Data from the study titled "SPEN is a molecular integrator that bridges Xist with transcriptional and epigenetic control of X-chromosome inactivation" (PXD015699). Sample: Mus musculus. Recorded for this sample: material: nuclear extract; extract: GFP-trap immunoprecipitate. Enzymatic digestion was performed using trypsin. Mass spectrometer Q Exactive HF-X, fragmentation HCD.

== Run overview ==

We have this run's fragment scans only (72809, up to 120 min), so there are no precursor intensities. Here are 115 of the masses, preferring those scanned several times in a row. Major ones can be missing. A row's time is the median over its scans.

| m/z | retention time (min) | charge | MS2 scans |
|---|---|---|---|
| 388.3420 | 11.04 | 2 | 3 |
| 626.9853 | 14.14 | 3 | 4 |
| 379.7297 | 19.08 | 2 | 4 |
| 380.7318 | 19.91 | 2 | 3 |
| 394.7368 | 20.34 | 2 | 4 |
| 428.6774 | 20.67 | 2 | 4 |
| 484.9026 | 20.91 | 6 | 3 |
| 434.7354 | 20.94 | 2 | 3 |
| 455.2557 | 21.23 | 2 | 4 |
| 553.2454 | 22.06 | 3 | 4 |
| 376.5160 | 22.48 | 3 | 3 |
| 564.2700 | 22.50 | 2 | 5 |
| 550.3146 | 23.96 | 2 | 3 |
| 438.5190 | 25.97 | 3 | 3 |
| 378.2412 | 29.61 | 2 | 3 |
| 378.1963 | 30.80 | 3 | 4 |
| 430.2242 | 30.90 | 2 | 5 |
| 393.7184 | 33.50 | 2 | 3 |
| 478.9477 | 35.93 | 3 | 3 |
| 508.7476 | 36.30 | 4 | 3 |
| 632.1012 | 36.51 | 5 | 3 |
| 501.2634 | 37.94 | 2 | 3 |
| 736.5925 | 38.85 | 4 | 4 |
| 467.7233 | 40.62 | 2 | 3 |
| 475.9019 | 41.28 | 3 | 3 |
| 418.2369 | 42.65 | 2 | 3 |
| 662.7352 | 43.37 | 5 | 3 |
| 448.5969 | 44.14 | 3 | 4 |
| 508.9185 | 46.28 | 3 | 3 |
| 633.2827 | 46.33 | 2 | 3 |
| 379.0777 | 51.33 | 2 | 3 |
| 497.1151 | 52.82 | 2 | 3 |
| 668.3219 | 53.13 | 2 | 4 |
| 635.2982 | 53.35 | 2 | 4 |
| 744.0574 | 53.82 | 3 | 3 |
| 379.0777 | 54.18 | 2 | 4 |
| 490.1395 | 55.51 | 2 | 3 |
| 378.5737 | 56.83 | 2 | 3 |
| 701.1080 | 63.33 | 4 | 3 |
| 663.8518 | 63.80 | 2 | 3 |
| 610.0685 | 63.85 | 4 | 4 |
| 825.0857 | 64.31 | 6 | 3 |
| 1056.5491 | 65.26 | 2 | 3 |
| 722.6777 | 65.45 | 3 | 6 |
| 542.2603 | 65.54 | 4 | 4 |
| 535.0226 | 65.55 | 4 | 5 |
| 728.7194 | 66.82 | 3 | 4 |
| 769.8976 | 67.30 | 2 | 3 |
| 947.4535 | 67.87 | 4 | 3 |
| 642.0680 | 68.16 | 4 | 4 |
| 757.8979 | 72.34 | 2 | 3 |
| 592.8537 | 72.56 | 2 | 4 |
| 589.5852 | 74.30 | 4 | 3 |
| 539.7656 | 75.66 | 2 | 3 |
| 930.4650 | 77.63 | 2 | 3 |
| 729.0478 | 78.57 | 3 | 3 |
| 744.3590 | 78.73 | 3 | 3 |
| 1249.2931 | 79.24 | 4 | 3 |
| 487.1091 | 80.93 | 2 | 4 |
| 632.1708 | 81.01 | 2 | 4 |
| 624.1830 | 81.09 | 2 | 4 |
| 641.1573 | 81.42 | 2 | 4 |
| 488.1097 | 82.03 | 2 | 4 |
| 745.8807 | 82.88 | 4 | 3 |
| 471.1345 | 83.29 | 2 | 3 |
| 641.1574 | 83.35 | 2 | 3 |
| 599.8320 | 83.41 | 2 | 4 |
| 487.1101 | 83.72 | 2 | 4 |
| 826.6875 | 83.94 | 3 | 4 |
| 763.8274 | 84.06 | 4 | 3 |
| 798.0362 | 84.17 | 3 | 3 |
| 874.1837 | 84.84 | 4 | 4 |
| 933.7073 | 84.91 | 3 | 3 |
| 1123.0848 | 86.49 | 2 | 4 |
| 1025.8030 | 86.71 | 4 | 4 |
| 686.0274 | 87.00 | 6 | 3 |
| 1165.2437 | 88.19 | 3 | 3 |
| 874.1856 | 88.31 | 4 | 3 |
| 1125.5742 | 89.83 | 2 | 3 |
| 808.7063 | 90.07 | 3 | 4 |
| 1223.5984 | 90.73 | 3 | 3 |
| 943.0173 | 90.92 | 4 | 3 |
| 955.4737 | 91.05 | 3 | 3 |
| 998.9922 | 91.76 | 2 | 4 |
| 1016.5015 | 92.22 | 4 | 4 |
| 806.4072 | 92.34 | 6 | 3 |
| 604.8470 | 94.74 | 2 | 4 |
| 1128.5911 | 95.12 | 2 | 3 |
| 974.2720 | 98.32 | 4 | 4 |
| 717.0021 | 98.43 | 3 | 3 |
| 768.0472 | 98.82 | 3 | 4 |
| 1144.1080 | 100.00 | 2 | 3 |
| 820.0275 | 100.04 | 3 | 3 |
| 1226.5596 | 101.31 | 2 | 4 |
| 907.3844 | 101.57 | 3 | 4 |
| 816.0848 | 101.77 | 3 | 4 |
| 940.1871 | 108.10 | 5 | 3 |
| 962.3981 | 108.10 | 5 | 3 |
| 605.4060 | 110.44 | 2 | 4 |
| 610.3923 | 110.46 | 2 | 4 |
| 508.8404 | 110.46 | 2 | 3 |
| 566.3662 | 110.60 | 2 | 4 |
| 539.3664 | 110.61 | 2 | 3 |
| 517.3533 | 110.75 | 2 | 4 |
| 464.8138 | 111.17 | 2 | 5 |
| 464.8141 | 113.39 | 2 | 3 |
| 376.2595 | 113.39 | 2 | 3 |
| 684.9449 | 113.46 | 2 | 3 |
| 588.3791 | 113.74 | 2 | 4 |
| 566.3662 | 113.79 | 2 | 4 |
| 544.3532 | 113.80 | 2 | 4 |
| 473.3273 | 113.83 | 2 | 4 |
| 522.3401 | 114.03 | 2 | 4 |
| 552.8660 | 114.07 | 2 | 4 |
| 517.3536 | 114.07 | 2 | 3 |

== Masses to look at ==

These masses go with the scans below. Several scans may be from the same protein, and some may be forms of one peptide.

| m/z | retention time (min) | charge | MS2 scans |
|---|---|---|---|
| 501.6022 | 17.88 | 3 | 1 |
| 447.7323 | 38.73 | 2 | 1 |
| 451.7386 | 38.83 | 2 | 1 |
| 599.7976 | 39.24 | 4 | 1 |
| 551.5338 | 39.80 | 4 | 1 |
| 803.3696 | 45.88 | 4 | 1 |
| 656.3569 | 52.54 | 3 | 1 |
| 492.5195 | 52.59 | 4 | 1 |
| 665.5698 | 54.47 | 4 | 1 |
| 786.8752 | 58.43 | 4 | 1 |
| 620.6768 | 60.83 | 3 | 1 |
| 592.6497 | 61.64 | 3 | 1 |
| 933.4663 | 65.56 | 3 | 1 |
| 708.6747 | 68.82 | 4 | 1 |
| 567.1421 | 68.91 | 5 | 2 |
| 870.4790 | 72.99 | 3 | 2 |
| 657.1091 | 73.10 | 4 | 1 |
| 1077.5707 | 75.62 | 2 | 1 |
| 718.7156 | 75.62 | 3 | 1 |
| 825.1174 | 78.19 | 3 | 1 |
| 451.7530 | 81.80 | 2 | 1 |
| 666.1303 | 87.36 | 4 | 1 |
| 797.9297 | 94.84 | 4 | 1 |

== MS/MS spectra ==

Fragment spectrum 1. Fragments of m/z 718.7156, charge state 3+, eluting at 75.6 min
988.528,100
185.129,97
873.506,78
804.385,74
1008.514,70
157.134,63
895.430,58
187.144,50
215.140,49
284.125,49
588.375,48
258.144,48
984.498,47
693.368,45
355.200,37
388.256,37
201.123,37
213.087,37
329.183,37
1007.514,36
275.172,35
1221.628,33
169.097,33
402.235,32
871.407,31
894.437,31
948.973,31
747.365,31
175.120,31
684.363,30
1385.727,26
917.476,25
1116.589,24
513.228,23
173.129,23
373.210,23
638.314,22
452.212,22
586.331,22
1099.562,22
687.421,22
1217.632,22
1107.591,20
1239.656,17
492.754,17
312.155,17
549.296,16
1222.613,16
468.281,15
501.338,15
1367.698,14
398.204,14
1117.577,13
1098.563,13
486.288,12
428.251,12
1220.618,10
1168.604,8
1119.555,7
Ions assigned: y2 +QK at 275.172 | y3 +L at 388.256 | y4 +L at 501.338 | y5 +S at 588.375 | y8 +GVE at 873.506 | y9 +D at 988.528 | y10 +Q at 1116.589 | y11 +T at 1217.632 | y13 +PA at 1385.727 | y13++ at 693.368 | b2 +LA at 185.129 | b5 +IST at 486.288 | y2-NH3 at 258.144 | y8-H2O++ at 428.251 | y10-NH3 at 1099.562 | y13-H2O++ at 684.363 | b5-H2O at 468.281 | a2 at 157.134 | PDA internal at 284.125 | AIST internal at 373.210 | PATQ internal at 398.204 | PDAPA internal at 452.212 | PATQD internal at 513.228
Possible sequences:
1) LAISTPDAPATQDGVESLLQK [very high, 99%]
Source protein: N(6)-adenosine-methyltransferase catalytic subunit METTL3 (Mettl3, Q8C3P7)

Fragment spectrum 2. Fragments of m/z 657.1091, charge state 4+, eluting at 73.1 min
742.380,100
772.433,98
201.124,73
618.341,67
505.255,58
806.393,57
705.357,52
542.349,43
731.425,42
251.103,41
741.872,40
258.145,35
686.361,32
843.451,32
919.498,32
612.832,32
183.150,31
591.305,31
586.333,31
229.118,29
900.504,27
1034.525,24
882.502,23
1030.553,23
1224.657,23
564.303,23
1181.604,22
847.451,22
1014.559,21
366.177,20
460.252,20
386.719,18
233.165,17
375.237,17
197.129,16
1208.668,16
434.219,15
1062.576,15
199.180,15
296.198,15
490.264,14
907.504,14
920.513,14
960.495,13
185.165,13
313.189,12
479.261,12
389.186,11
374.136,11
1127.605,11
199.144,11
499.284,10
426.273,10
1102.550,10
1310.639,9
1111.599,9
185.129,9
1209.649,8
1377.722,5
Ions assigned: y3 +MQR at 434.219 | y4 +A at 505.255 | y5 +I at 618.341 | y6 +L at 731.425 | y8 +PW(ox) at 1030.553 | y9 +P at 1127.605 | y9++ at 564.303 | y10 +P at 1224.657 | y10++ at 612.832 | y19++ at 1062.576 | b2 +IS at 201.124 | b3-H2O at 296.198 | SLG internal at 258.145 | SLGM internal at 389.186
Possible sequences:
1) ISLGMPVGPNAHKVPPPW(ox)LIAMQR [moderate, 70%]
2) ISLGMPVGPNAHKVPPP(ox)WLIAMQR [very low, 10%]
3) ISLGMPVGPNAHKVPP(ox)PWLIAMQR [very low, 5%]
The site of the modification is ambiguous.
Source protein: Splicing factor 3B subunit 2 (Sf3b2, Q3UJB0)
Probable co-eluting peptide: VEHINLHPELDGQEYVVEFDFPGKDSIR (5+, m/z 657.33): b2 at 229.118 | b3 at 366.177 | y3 at 375.237 | b4 at 479.261 | y4 at 490.264 | y7 at 772.433 | b7 at 843.451 | y8 at 919.498 | y9 at 1034.525 | y10 at 1181.604 | y11 at 1310.639

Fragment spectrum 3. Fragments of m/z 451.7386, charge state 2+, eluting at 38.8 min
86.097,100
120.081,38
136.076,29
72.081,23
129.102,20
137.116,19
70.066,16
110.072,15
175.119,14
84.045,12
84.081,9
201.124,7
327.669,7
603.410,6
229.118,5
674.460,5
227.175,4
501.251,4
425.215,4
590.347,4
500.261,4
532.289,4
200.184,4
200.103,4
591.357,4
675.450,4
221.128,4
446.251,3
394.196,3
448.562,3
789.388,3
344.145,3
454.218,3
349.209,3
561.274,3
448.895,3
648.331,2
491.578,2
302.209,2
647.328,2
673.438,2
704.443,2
Ions assigned: y3 +YQK(+8) at 446.251 | y4 +D at 561.274 | y6 +DI at 789.388 | b2 +ID at 229.118 | y1-H2O at 137.116 | a2 at 201.124 | DID internal at 344.145 | Q-NH3 immonium at 84.045 | L/I immonium at 86.097 | Y immonium at 136.076
Possible sequences:
1) IDIDYQK(+8) [low, 55%]
Source protein: Splicing factor 3B subunit 2 (Sf3b2, Q3UJB0), if the peptide is right

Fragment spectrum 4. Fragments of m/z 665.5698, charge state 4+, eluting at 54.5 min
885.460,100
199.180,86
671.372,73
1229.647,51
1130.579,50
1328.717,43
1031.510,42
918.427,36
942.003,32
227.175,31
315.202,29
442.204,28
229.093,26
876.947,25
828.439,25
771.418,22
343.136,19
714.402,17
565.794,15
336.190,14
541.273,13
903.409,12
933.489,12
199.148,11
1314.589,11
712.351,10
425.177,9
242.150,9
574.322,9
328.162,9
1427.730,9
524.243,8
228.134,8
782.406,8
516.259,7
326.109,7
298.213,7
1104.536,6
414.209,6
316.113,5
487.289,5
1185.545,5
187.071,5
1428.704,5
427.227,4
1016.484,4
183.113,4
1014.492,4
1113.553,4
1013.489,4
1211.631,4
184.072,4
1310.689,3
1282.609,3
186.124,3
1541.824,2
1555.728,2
Ions assigned: y3 +PAK at 315.202 | y5 +TA at 487.289 | y6 +S at 574.322 | y7 +P at 671.372 | y7++ at 336.190 | y11 at 1104.536 | b10 at 1185.545 | b11 +E at 1314.589 | b13 +LQ at 1555.728 | y8-NH3 at 782.406
Possible sequences:
1) WSAEEPKEEVELQMSSQPSTAPAK [high, 90%]
Source protein: Developmental pluripotency-associated protein 4 (Dppa4, Q8CCG4)

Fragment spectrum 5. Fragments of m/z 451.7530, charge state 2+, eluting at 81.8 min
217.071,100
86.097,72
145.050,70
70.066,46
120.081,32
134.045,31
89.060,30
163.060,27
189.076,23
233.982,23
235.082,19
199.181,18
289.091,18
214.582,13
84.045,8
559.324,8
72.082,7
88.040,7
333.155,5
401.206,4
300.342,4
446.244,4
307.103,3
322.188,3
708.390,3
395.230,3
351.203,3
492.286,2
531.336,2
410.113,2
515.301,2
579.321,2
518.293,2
Ions assigned: y1 +D at 134.045 | y4 +GPL at 401.206 | b5 at 559.324 | a2 at 199.181 | FQG internal at 333.155 | P immonium at 70.066 | Q-NH3 immonium at 84.045 | L/I immonium at 86.097 | D immonium at 88.040 | F immonium at 120.081
Possible sequences:
1) LIFQGPLD [high, 90%]
Source protein: E3 ubiquitin-protein ligase pellino homolog 1 (Peli1, Q8C669) (or a close relative)

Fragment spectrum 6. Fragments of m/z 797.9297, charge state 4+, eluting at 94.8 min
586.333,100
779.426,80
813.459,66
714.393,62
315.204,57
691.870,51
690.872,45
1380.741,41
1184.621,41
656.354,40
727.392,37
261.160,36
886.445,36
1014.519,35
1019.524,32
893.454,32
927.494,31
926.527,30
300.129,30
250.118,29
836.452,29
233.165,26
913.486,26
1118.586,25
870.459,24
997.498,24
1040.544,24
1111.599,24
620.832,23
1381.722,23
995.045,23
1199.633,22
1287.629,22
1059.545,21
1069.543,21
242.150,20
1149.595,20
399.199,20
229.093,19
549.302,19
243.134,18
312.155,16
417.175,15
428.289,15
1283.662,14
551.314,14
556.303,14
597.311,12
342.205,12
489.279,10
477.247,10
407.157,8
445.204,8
Ions assigned: y3 +PAK at 315.204 | y4 +L at 428.289 | y8 at 886.445 | y9 +Q at 1014.519 | y11 +GL at 1184.621 | y13 +PV at 1380.741 | y13++ at 690.872 | b2 +NN at 229.093 | b3 +A at 300.129 | b4 +V at 399.199 | b9 at 927.494 | b11 +LA at 1111.599 | b11++ at 556.303 | b12++ +E at 620.832 | b13++ +A at 656.354 | b14++ +A at 691.870 | b15++ +A at 727.392 | y9-NH3 at 997.498 | AVA internal at 242.150 | EVL internal at 342.205
Possible sequences:
1) NNAVATKEVLAEAAAILEPVGLQEEAELPAK [very high, 99%]
Source protein: Outer kinetochore KNL1 complex subunit ZWINT (Zwint, Q9CQU5)

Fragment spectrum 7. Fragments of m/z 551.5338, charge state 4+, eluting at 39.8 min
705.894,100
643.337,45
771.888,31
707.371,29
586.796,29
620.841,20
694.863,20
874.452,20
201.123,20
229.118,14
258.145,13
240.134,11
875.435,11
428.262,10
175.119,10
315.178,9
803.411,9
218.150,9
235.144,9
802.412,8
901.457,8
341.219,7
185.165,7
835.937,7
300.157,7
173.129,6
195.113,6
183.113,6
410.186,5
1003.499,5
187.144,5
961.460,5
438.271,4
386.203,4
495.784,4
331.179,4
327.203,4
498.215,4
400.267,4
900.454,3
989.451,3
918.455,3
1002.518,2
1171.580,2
Ions assigned: y5++ at 331.179 | y7 +QE at 918.455 | b3 +RTG at 315.178 | b4 +I at 428.262 | b10++ at 586.796 | b11++ +L at 643.337 | b12++ +Q at 707.371 | b13++ +E at 771.888 | b14++ +K at 835.937 | b15++ +E at 900.454 | y2-NH3 at 258.145 | y3-H2O at 386.203 | a4 at 400.267
Possible sequences:
1) RTGIQEMREALQEKEEQK [high, 90%]
Source protein: Splicing factor 3B subunit 2 (Sf3b2, Q3UJB0)

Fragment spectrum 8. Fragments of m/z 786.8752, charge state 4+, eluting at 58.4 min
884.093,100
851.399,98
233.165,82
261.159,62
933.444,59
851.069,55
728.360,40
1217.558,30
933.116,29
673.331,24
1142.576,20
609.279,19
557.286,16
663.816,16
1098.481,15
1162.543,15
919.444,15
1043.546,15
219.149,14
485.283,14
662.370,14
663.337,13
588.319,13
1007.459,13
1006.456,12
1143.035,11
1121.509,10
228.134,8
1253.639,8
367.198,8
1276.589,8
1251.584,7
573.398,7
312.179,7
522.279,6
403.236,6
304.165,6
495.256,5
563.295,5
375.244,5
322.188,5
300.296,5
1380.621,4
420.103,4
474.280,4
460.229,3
Ions assigned: -
Possible sequences: unknown

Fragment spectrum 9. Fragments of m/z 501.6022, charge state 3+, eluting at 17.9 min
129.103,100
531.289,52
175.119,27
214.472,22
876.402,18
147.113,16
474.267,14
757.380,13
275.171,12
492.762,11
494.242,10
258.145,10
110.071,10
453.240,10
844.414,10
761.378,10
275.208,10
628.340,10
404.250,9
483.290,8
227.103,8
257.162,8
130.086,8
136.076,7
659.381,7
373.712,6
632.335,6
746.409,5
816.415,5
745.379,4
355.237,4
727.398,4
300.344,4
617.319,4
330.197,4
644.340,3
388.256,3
Ions assigned: y1 +R at 175.119 | y4 +PTT at 474.267 | y5 +G at 531.289 | y6 +K at 659.381 | y6++ at 330.197 | y7 +S at 746.409 | y7++ at 373.712 | y11++ at 617.319 | b5 at 628.340 | b6 +E at 757.380 | b7 +S at 844.414
Possible sequences:
1) IRTEQESKGPTTR [very high, 99%]
Source protein: Intersectin-2 (Itsn2, Q9Z0R6)

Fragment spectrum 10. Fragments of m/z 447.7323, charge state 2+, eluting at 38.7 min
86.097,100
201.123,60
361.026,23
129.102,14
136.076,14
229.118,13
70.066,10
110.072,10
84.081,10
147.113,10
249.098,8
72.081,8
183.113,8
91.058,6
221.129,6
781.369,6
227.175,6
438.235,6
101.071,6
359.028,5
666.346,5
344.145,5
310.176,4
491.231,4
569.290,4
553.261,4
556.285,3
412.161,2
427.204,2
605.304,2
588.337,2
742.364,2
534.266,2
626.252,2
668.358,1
Ions assigned: y1 +K at 147.113 | y3 +YQ at 438.235 | y4 +D at 553.261 | y5 +I at 666.346 | y6 +D at 781.369 | b2 +ID at 229.118 | y1-H2O at 129.102 | a2 at 201.123 | DID internal at 344.145 | K-NH3 immonium at 84.081 | L/I immonium at 86.097 | Q immonium at 101.071 | Y immonium at 136.076
Possible sequences:
1) IDIDYQK [very high, 98%]
Source protein: Splicing factor 3B subunit 2 (Sf3b2, Q3UJB0)

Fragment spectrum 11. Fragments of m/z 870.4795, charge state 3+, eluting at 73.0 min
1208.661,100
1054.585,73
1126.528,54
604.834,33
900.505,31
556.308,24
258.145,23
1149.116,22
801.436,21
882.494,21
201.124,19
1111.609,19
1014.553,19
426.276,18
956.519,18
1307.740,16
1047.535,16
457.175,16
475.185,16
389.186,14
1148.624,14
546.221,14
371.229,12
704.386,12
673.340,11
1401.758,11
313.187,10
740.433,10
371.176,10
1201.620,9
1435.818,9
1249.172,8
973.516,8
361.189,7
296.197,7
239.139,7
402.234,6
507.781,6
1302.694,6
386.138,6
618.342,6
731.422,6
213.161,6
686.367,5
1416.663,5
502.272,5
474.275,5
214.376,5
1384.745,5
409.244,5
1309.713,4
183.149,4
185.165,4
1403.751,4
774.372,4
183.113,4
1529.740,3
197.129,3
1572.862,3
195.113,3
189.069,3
Ions assigned: y5 at 618.342 | y6 +L at 731.422 | y8 +PW at 1014.553 | y8++ at 507.781 | y9 +P at 1111.609 | y9++ at 556.308 | y10 +P at 1208.661 | y10++ at 604.834 | y11 +V at 1307.740 | y12 +K at 1435.818 | y13 +H at 1572.862 | y17++ at 956.519 | y19++ +PV at 1054.585 | y21++ +GM at 1148.624 | b2 +IS at 201.124 | b4 +LG at 371.229 | b5 +M at 502.272 | b13 at 1302.694 | b14 +V at 1401.758 | b2-H2O at 183.113 | b3-H2O at 296.197 | b14-NH3 at 1384.745 | a5 at 474.275 | GM internal at 189.069 | PP internal at 195.113 | PV internal at 197.129 | SLG internal at 258.145 | SLGM internal at 389.186 | y21++ M+1 at 1149.116
Possible sequences:
1) ISLGMPVGPNAHKVPPPWLIAMQR [very high, 99%]
Source protein: Splicing factor 3B subunit 2 (Sf3b2, Q3UJB0)

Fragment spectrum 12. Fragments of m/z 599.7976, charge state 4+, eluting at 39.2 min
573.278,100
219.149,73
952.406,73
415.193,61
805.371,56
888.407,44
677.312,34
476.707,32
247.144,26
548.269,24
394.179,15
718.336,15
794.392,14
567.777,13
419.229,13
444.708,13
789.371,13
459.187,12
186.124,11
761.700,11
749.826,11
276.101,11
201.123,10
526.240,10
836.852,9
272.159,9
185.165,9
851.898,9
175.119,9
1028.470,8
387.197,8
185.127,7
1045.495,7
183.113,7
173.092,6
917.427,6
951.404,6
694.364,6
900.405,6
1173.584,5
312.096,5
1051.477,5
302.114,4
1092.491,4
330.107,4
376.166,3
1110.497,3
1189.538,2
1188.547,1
Ions assigned: y6 at 718.336 | y7 +A at 789.371 | y8 +Q at 917.427 | y9 +Q at 1045.495 | y10 +K at 1173.584 | y12++ +TL at 694.364 | y20+++ at 761.700 | b10 at 1110.497 | y8-NH3 at 900.405 | y9-NH3 at 1028.470 | b10-H2O at 1092.491 | a2 at 201.123
Possible sequences:
1) LDGSHQELETLKQQAGQEQEK [high, 90%]
Source protein: Outer kinetochore KNL1 complex subunit ZWINT (Zwint, Q9CQU5)

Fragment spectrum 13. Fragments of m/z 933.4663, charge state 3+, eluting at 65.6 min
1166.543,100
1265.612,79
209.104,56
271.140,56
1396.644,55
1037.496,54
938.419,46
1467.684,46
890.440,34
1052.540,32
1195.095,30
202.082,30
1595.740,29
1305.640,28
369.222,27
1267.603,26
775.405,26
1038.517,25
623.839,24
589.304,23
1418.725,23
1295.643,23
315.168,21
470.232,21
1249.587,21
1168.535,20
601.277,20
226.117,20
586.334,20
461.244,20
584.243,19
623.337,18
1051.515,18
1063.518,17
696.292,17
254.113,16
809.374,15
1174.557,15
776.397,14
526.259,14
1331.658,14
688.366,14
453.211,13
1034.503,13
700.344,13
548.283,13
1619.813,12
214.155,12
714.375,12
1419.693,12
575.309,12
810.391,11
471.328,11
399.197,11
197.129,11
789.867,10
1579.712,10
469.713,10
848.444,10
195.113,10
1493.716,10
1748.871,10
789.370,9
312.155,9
Ions assigned: y7 at 848.444 | y9 +QS at 1063.518 | y11 +NQ at 1305.640 | y12 +L at 1418.725 | y23++ at 1295.643 | b2 +HA at 209.104 | b7 at 696.292 | b8 +L at 809.374 | b9 +E at 938.419 | b9++ at 469.713 | b10 +I at 1051.515 | b10++ at 526.259 | y10-NH3 at 1174.557 | b12-H2O at 1249.587
Possible sequences:
1) HAASDVDLEIESLLNQQSTKEQQSK [high, 90%]
Source protein: N(6)-adenosine-methyltransferase catalytic subunit METTL3 (Mettl3, Q8C3P7)

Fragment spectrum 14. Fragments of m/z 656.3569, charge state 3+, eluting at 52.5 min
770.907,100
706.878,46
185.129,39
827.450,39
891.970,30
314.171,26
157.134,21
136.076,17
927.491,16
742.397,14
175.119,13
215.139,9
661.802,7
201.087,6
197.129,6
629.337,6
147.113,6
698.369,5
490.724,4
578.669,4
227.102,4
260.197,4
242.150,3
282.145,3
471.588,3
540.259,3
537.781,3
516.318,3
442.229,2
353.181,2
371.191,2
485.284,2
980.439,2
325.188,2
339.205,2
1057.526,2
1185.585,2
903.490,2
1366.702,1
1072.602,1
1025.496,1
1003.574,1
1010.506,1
Ions assigned: y1 +R at 175.119 | y4 +LVE at 516.318 | y9++ at 537.781 | y12++ +PIQ at 706.878 | y13++ +A at 742.397 | y14++ +G at 770.907 | y15++ +I at 827.450 | y16++ +E at 891.970 | y17++ +A at 927.491 | b2 +LA at 185.129 | b3 +E at 314.171 | y9-NH3 at 1057.526 | y10-NH3 at 1185.585 | y12-NH3++ at 698.369 | a2 at 157.134 | AE internal at 201.087 | IQ internal at 242.150 | PIQ internal at 339.205 | AEIG internal at 371.191
Possible sequences:
1) LAEIGAPIQGSREELVER [very high, 99%]
Source protein: Splicing factor 3B subunit 2 (Sf3b2, Q3UJB0)

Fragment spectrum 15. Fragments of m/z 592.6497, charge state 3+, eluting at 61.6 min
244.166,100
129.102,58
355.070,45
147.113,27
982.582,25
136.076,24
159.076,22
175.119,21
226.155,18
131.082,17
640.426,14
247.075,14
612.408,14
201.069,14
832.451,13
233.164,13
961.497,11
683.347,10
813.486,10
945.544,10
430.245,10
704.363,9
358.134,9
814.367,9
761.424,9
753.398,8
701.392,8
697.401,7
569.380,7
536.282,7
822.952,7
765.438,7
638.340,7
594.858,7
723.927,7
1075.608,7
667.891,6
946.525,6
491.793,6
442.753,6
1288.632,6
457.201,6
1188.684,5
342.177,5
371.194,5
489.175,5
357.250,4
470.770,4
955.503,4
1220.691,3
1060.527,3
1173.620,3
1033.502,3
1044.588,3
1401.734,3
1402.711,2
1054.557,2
Ions assigned: y1 +K at 147.113 | y2 +P at 244.166 | y3 +I at 357.250 | y6 +LAA at 612.408 | y10 at 1075.608 | y11++ +L at 594.858 | y14++ +NQV at 765.438 | y15++ +D at 822.952 | b2 +MD at 247.075 | b4 +NQ at 489.175 | y1-H2O at 129.102 | y2-H2O at 226.155 | NQV internal at 342.177 | DNQ internal at 358.134 | DLAA internal at 371.194 | DNQV internal at 457.201 | Y immonium at 136.076
Possible sequences:
1) MDNQVLGYKDLAAIPK [very high, 99%]
Source protein: Dematin (Dmtn, Q9WV69)

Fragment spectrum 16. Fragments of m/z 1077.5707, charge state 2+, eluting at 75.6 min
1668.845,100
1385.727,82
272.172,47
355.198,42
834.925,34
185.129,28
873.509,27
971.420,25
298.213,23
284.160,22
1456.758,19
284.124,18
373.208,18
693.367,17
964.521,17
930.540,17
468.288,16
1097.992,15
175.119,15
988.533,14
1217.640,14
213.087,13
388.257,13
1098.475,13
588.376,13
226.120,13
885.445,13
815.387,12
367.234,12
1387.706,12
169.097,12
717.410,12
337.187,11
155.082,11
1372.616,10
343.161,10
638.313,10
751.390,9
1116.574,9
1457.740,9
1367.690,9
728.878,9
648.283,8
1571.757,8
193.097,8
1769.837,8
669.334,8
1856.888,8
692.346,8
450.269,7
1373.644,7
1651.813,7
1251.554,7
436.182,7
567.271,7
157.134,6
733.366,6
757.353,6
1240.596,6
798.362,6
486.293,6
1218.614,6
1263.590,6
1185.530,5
Same neutral mass as scan 1, in a different charge state and at about the same time. Recurring here: scan 1's y3, y5, y8, y9, y10, y11, y13 and y13++.
Ions assigned: y3 +LQK at 388.257 | y5 +SL at 588.376 | y6 +E at 717.410 | y8 +GV at 873.509 | y9 +D at 988.533 | y10 +Q at 1116.574 | y11 +T at 1217.640 | y13 +PA at 1385.727 | y13++ at 693.367 | y14 +A at 1456.758 | y14++ at 728.878 | y16 +PD at 1668.845 | y16++ at 834.925 | y17++ +T at 885.445 | b2 +LA at 185.129 | b3 +I at 298.213 | b5 +ST at 486.293 | y16-NH3 at 1651.813 | b4-H2O at 367.234 | b5-H2O at 468.288 | b8-H2O at 751.390 | a2 at 157.134 | AP internal at 169.097 | PD internal at 213.087 | PDA internal at 284.124 | AIST internal at 373.208
Possible sequences:
1) LAISTPDAPATQDGVESLLQK [very high, 99%]
Source protein: N(6)-adenosine-methyltransferase catalytic subunit METTL3 (Mettl3, Q8C3P7)

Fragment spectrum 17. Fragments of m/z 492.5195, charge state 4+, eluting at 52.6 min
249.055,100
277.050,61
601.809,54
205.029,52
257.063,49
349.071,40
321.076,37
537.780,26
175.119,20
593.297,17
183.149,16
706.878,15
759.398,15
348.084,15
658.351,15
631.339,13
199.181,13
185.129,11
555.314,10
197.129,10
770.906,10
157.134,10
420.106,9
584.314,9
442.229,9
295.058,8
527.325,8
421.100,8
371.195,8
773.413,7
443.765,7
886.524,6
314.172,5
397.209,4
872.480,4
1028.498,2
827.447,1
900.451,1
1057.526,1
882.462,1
The same neutral mass as scan 14, at another charge and at about the same time. Shared peaks include scan 14's b2, b3, y1, y9++, y12++, y14++ and y15++.
Ions assigned: y1 +R at 175.119 | y9++ at 537.780 | y10++ +Q at 601.809 | y11++ +I at 658.351 | y12++ +P at 706.878 | y14++ +GA at 770.906 | y15++ +I at 827.447 | b2 +LA at 185.129 | b3 +E at 314.172 | b6 +IGA at 555.314 | y9-NH3 at 1057.526 | y10-NH3++ at 593.297 | a2 at 157.134 | AEIG internal at 371.195
Possible sequences:
1) LAEIGAPIQGSREELVER [high, 90%]
Source protein: Splicing factor 3B subunit 2 (Sf3b2, Q3UJB0)

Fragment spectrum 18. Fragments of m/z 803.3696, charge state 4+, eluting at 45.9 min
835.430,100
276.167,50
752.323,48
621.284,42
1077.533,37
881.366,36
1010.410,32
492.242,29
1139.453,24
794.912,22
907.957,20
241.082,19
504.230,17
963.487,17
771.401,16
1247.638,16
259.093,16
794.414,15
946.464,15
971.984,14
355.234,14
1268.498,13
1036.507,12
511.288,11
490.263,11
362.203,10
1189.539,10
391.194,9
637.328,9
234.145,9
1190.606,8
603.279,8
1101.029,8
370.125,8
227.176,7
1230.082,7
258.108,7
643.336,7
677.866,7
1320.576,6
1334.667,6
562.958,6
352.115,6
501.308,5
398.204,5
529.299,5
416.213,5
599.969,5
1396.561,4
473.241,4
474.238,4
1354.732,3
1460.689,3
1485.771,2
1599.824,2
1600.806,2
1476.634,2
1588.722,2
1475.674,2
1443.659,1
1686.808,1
Ions assigned: y2 +TR at 276.167 | y3 +D at 391.194 | y4 +T at 492.242 | y5 +E at 621.284 | y6 +M at 752.323 | y7 +E at 881.366 | y8 +E at 1010.410 | y9 +E at 1139.453 | y10 +E at 1268.498 | y11 +Q at 1396.561 | b2 +IL at 227.176 | b3 +Q at 355.234 | b11 at 1354.732 | b11++ at 677.866 | b12 +M at 1485.771 | b13 +N at 1599.824 | b14+++ +S at 562.958 | b15++ +Q at 907.957 | b16++ +Q at 971.984 | b17++ +E at 1036.507 | b18++ +E at 1101.029 | b20++ +EE at 1230.082 | y5-H2O at 603.279 | EE-H2O internal at 241.082 | QE internal at 258.108 | EE internal at 259.093
Possible sequences:
1) ILQLKESRQEEMNSQQEEEEMETDTR [very high, 99%]
Source protein: Splicing factor 3B subunit 2 (Sf3b2, Q3UJB0)
Probable co-eluting peptide: LGTSGLNQPTFQQSK (2+, m/z 803.41): y2 at 234.145 | y3 at 362.203 | b5 at 416.213 | y4 at 490.263 | b6 at 529.299 | y5 at 637.328 | b8 at 771.401 | y7 at 835.430 | y8 at 963.487 | y9 at 1077.533 | y11 at 1247.638 | y12 at 1334.667

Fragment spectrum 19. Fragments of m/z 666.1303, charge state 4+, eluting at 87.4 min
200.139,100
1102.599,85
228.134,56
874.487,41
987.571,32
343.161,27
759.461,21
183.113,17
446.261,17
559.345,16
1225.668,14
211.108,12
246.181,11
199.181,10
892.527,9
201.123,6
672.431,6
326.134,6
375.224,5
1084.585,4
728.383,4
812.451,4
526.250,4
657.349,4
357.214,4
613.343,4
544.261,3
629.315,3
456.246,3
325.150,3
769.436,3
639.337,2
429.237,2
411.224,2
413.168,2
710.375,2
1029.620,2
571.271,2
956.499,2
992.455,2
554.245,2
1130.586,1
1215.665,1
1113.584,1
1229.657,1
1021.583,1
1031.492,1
Ions assigned: -
Possible sequences: no peptide assigned
Some peaks fit a peptide that may have been co-isolated: NLDLDSIIAEVK (2+, m/z 665.37): b2 at 228.134 | y2 at 246.181 | b3 at 343.161 | y3 at 375.224 | y4 at 446.261 | b4 at 456.246 | y5 at 559.345 | b5 at 571.271 | y6 at 672.431 | y7 at 759.461 | y8 at 874.487 | y9 at 987.571 | y10 at 1102.599

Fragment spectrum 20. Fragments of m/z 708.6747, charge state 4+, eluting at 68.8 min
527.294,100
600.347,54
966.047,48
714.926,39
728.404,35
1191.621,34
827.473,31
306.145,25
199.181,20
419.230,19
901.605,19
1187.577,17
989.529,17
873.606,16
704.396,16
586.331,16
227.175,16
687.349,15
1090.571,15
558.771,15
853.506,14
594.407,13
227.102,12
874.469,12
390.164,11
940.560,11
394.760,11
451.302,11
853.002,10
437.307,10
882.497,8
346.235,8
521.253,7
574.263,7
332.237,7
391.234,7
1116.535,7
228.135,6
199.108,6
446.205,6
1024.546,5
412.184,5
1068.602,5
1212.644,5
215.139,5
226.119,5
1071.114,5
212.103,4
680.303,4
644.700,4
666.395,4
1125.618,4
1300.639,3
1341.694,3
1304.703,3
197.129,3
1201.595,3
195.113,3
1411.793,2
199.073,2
Ions assigned: y11++ at 666.395 | y12++ +P at 714.926 | y14++ +YL at 853.002 | y16++ +PE at 966.047 | y18++ +PI at 1071.114 | b5 at 594.407 | b6++ +P at 346.235 | b7++ +P at 394.760 | b8 +I at 901.605 | b8++ at 451.302 | a8 at 873.606 | PEY internal at 390.164 | y14++ M+1 at 853.506
Possible sequences:
1) RKVPIPPIPEYLPPVNLIHRDVLR [high, 90%]
Source protein: Developmental pluripotency-associated protein 4 (Dppa4, Q8CCG4)
Probable co-eluting peptide: ILTTDGLTEVISR (2+, m/z 709.40): b2 at 227.175 | y6 at 704.396 | y9 at 989.529 | y10 at 1090.571 | y11 at 1191.621 | y12 at 1304.703

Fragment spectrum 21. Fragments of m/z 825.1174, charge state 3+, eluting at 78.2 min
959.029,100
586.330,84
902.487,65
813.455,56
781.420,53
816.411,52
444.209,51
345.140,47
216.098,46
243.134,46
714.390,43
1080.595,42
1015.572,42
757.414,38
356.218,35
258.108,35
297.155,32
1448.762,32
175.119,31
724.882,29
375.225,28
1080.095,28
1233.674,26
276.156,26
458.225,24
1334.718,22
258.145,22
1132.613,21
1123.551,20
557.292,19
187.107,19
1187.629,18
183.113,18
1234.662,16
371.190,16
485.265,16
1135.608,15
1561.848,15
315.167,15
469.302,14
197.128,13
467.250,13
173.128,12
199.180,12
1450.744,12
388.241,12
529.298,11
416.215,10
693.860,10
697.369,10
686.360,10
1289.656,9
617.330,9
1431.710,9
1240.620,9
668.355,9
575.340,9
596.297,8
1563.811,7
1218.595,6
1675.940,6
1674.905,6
Ions assigned: y2 +EK at 276.156 | y3 +V at 375.225 | y5 +SI at 575.340 | y10 at 1132.613 | y11 +T at 1233.674 | y11++ at 617.330 | y12 +T at 1334.718 | y13 +N at 1448.762 | y13++ at 724.882 | y14 +L at 1561.848 | y14++ at 781.420 | y16++ +EL at 902.487 | y17++ +L at 959.029 | y18++ +I at 1015.572 | y19++ +E at 1080.095 | y21++ +SQ at 1187.629 | b2 +VS at 187.107 | b3 +Q at 315.167 | b4 +E at 444.209 | b5 +I at 557.292 | y2-H2O at 258.145 | y20-NH3++ at 1135.608 | b3-H2O at 297.155 | a4 at 416.215 | a5 at 529.298 | SQ internal at 216.098 | EI internal at 243.134 | QE internal at 258.108 | SQE internal at 345.140 | EIL internal at 356.218 | QEI internal at 371.190 | SQEI internal at 458.225 | ILEL internal at 469.302 | y19++ M+1 at 1080.595
Possible sequences:
1) VSQEILELLNTTTAKEQSIVEK [very high, 99%]
Source protein: N(6)-adenosine-methyltransferase catalytic subunit METTL3 (Mettl3, Q8C3P7)

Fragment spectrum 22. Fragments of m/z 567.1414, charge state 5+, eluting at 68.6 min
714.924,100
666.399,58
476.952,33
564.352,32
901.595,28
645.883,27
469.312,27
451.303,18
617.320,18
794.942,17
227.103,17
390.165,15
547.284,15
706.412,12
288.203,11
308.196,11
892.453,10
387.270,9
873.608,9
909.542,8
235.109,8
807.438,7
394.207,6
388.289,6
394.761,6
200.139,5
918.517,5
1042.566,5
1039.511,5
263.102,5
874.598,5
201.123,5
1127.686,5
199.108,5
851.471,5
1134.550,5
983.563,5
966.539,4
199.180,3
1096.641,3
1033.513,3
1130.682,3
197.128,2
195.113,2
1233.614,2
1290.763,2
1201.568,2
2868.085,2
Same neutral mass as scan 20, at another charge and at about the same time. Shared peaks include scan 20's b7++, b8, b8++, y11++ and y12++.
Ions assigned: y2 +LR at 288.203 | y3 +V at 387.270 | y11++ at 666.399 | y12++ +P at 714.924 | y12+++ at 476.952 | b7++ at 394.761 | b8 +I at 901.595 | b8++ at 451.303 | b10 +PE at 1127.686 | b10++ at 564.352 | b11 +Y at 1290.763 | b11++ at 645.883 | y12-NH3++ at 706.412 | a8 at 873.608 | PP internal at 195.113 | VP internal at 197.128 | PE-CO internal at 199.108 | PE internal at 227.103 | PIP internal at 308.196 | PEY internal at 390.165
Possible sequences:
1) RKVPIPPIPEYLPPVNLIHRDVLR [high, 90%]
Source protein: Developmental pluripotency-associated protein 4 (Dppa4, Q8CCG4)
Probable co-eluting peptide: KGLIGPLTELDTKDVDALLKK (4+, m/z 567.59): y3 at 388.289 | b5 at 469.312 | b9 at 909.542 | y10 at 1130.682

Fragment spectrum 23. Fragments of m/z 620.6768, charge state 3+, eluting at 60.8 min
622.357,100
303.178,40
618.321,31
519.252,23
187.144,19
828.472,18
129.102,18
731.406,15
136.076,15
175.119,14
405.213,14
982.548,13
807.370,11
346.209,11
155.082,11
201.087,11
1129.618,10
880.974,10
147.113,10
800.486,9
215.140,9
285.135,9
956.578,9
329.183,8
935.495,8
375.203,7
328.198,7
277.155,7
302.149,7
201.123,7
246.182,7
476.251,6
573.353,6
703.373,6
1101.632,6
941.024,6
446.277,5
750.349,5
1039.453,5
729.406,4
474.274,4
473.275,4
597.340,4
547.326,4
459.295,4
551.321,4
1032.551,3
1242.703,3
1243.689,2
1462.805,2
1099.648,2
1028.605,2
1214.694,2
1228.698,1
Ions assigned: y1 +R at 175.119 | y2 +Q at 303.178 | y4 +TD at 519.252 | y5 +V at 618.321 | y6 +L at 731.406 | y8 +GF at 935.495 | y9 +P at 1032.551 | y16++ at 880.974 | b8 at 828.472 | b10 +PG at 982.548 | b11 +F at 1129.618 | b12 +L at 1242.703 | a2 at 129.102 | PGF internal at 302.149 | Y immonium at 136.076
Possible sequences:
1) VGLYRPAAPGFLVTDQR [very high, 99%]
Source protein: Disks large-associated protein 5 (Dlgap5, Q8K4R9)

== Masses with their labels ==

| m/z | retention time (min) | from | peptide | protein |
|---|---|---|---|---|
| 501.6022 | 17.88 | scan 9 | IRTEQESKGPTTR | Itsn2 |
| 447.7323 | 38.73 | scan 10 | IDIDYQK | Sf3b2 |
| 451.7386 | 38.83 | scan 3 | IDIDYQK(+8) (uncertain) | Sf3b2, if the peptide is right |
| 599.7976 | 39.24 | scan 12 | LDGSHQELETLKQQAGQEQEK | Zwint |
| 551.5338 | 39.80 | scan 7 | RTGIQEMREALQEKEEQK | Sf3b2 |
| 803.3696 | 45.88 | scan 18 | ILQLKESRQEEMNSQQEEEEMETDTR | Sf3b2 |
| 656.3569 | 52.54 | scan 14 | LAEIGAPIQGSREELVER | Sf3b2 |
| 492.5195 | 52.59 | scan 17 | LAEIGAPIQGSREELVER | Sf3b2 |
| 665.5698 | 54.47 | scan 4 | WSAEEPKEEVELQMSSQPSTAPAK | Dppa4 |
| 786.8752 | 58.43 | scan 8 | unknown | - |
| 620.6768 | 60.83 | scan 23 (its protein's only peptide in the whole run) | VGLYRPAAPGFLVTDQR | Dlgap5 (rests on one peptide) |
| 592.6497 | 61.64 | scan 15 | MDNQVLGYKDLAAIPK | Dmtn |
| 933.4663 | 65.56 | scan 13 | HAASDVDLEIESLLNQQSTKEQQSK | Mettl3 |
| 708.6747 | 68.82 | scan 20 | RKVPIPPIPEYLPPVNLIHRDVLR | Dppa4 |
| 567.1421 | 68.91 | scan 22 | RKVPIPPIPEYLPPVNLIHRDVLR | Dppa4 |
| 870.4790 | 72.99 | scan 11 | ISLGMPVGPNAHKVPPPWLIAMQR | Sf3b2 |
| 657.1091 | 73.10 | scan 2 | ISLGMPVGPNAHKVPPPW(ox)LIAMQR (site uncertain) | Sf3b2 |
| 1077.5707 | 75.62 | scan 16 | LAISTPDAPATQDGVESLLQK | Mettl3 |
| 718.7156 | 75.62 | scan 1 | LAISTPDAPATQDGVESLLQK | Mettl3 |
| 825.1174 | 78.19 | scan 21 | VSQEILELLNTTTAKEQSIVEK | Mettl3 |
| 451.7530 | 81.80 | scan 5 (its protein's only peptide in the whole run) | LIFQGPLD | Peli1 (or a close relative) (rests on one peptide) |
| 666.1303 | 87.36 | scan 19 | unknown | - |
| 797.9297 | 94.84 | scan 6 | NNAVATKEVLAEAAAILEPVGLQEEAELPAK | Zwint |

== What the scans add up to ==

- Scans 1, 13, 16 and 21: 3 peptides of N(6)-adenosine-methyltransferase catalytic subunit METTL3 (Mettl3, Q8C3P7). These scans cover residues 102-122, 216-240 and 242-263 of its 580 residues.
- Scans 2, 7, 10, 11, 14, 17 and 18: 5 peptides of Splicing factor 3B subunit 2 (Sf3b2, Q3UJB0). These scans cover residues 36-53, 259-284, 513-530, 547-553 and 598-621 of its 878 residues. Scan 3 may belong here too.
- Scans 4, 20 and 22: 2 peptides of Developmental pluripotency-associated protein 4 (Dppa4, Q8CCG4). These scans cover residues 9-32 and 67-90 of its 296 residues.
- Scans 6 and 12: 2 peptides of Outer kinetochore KNL1 complex subunit ZWINT (Zwint, Q9CQU5). These scans cover residues 13-43 and 190-210 of its 252 residues.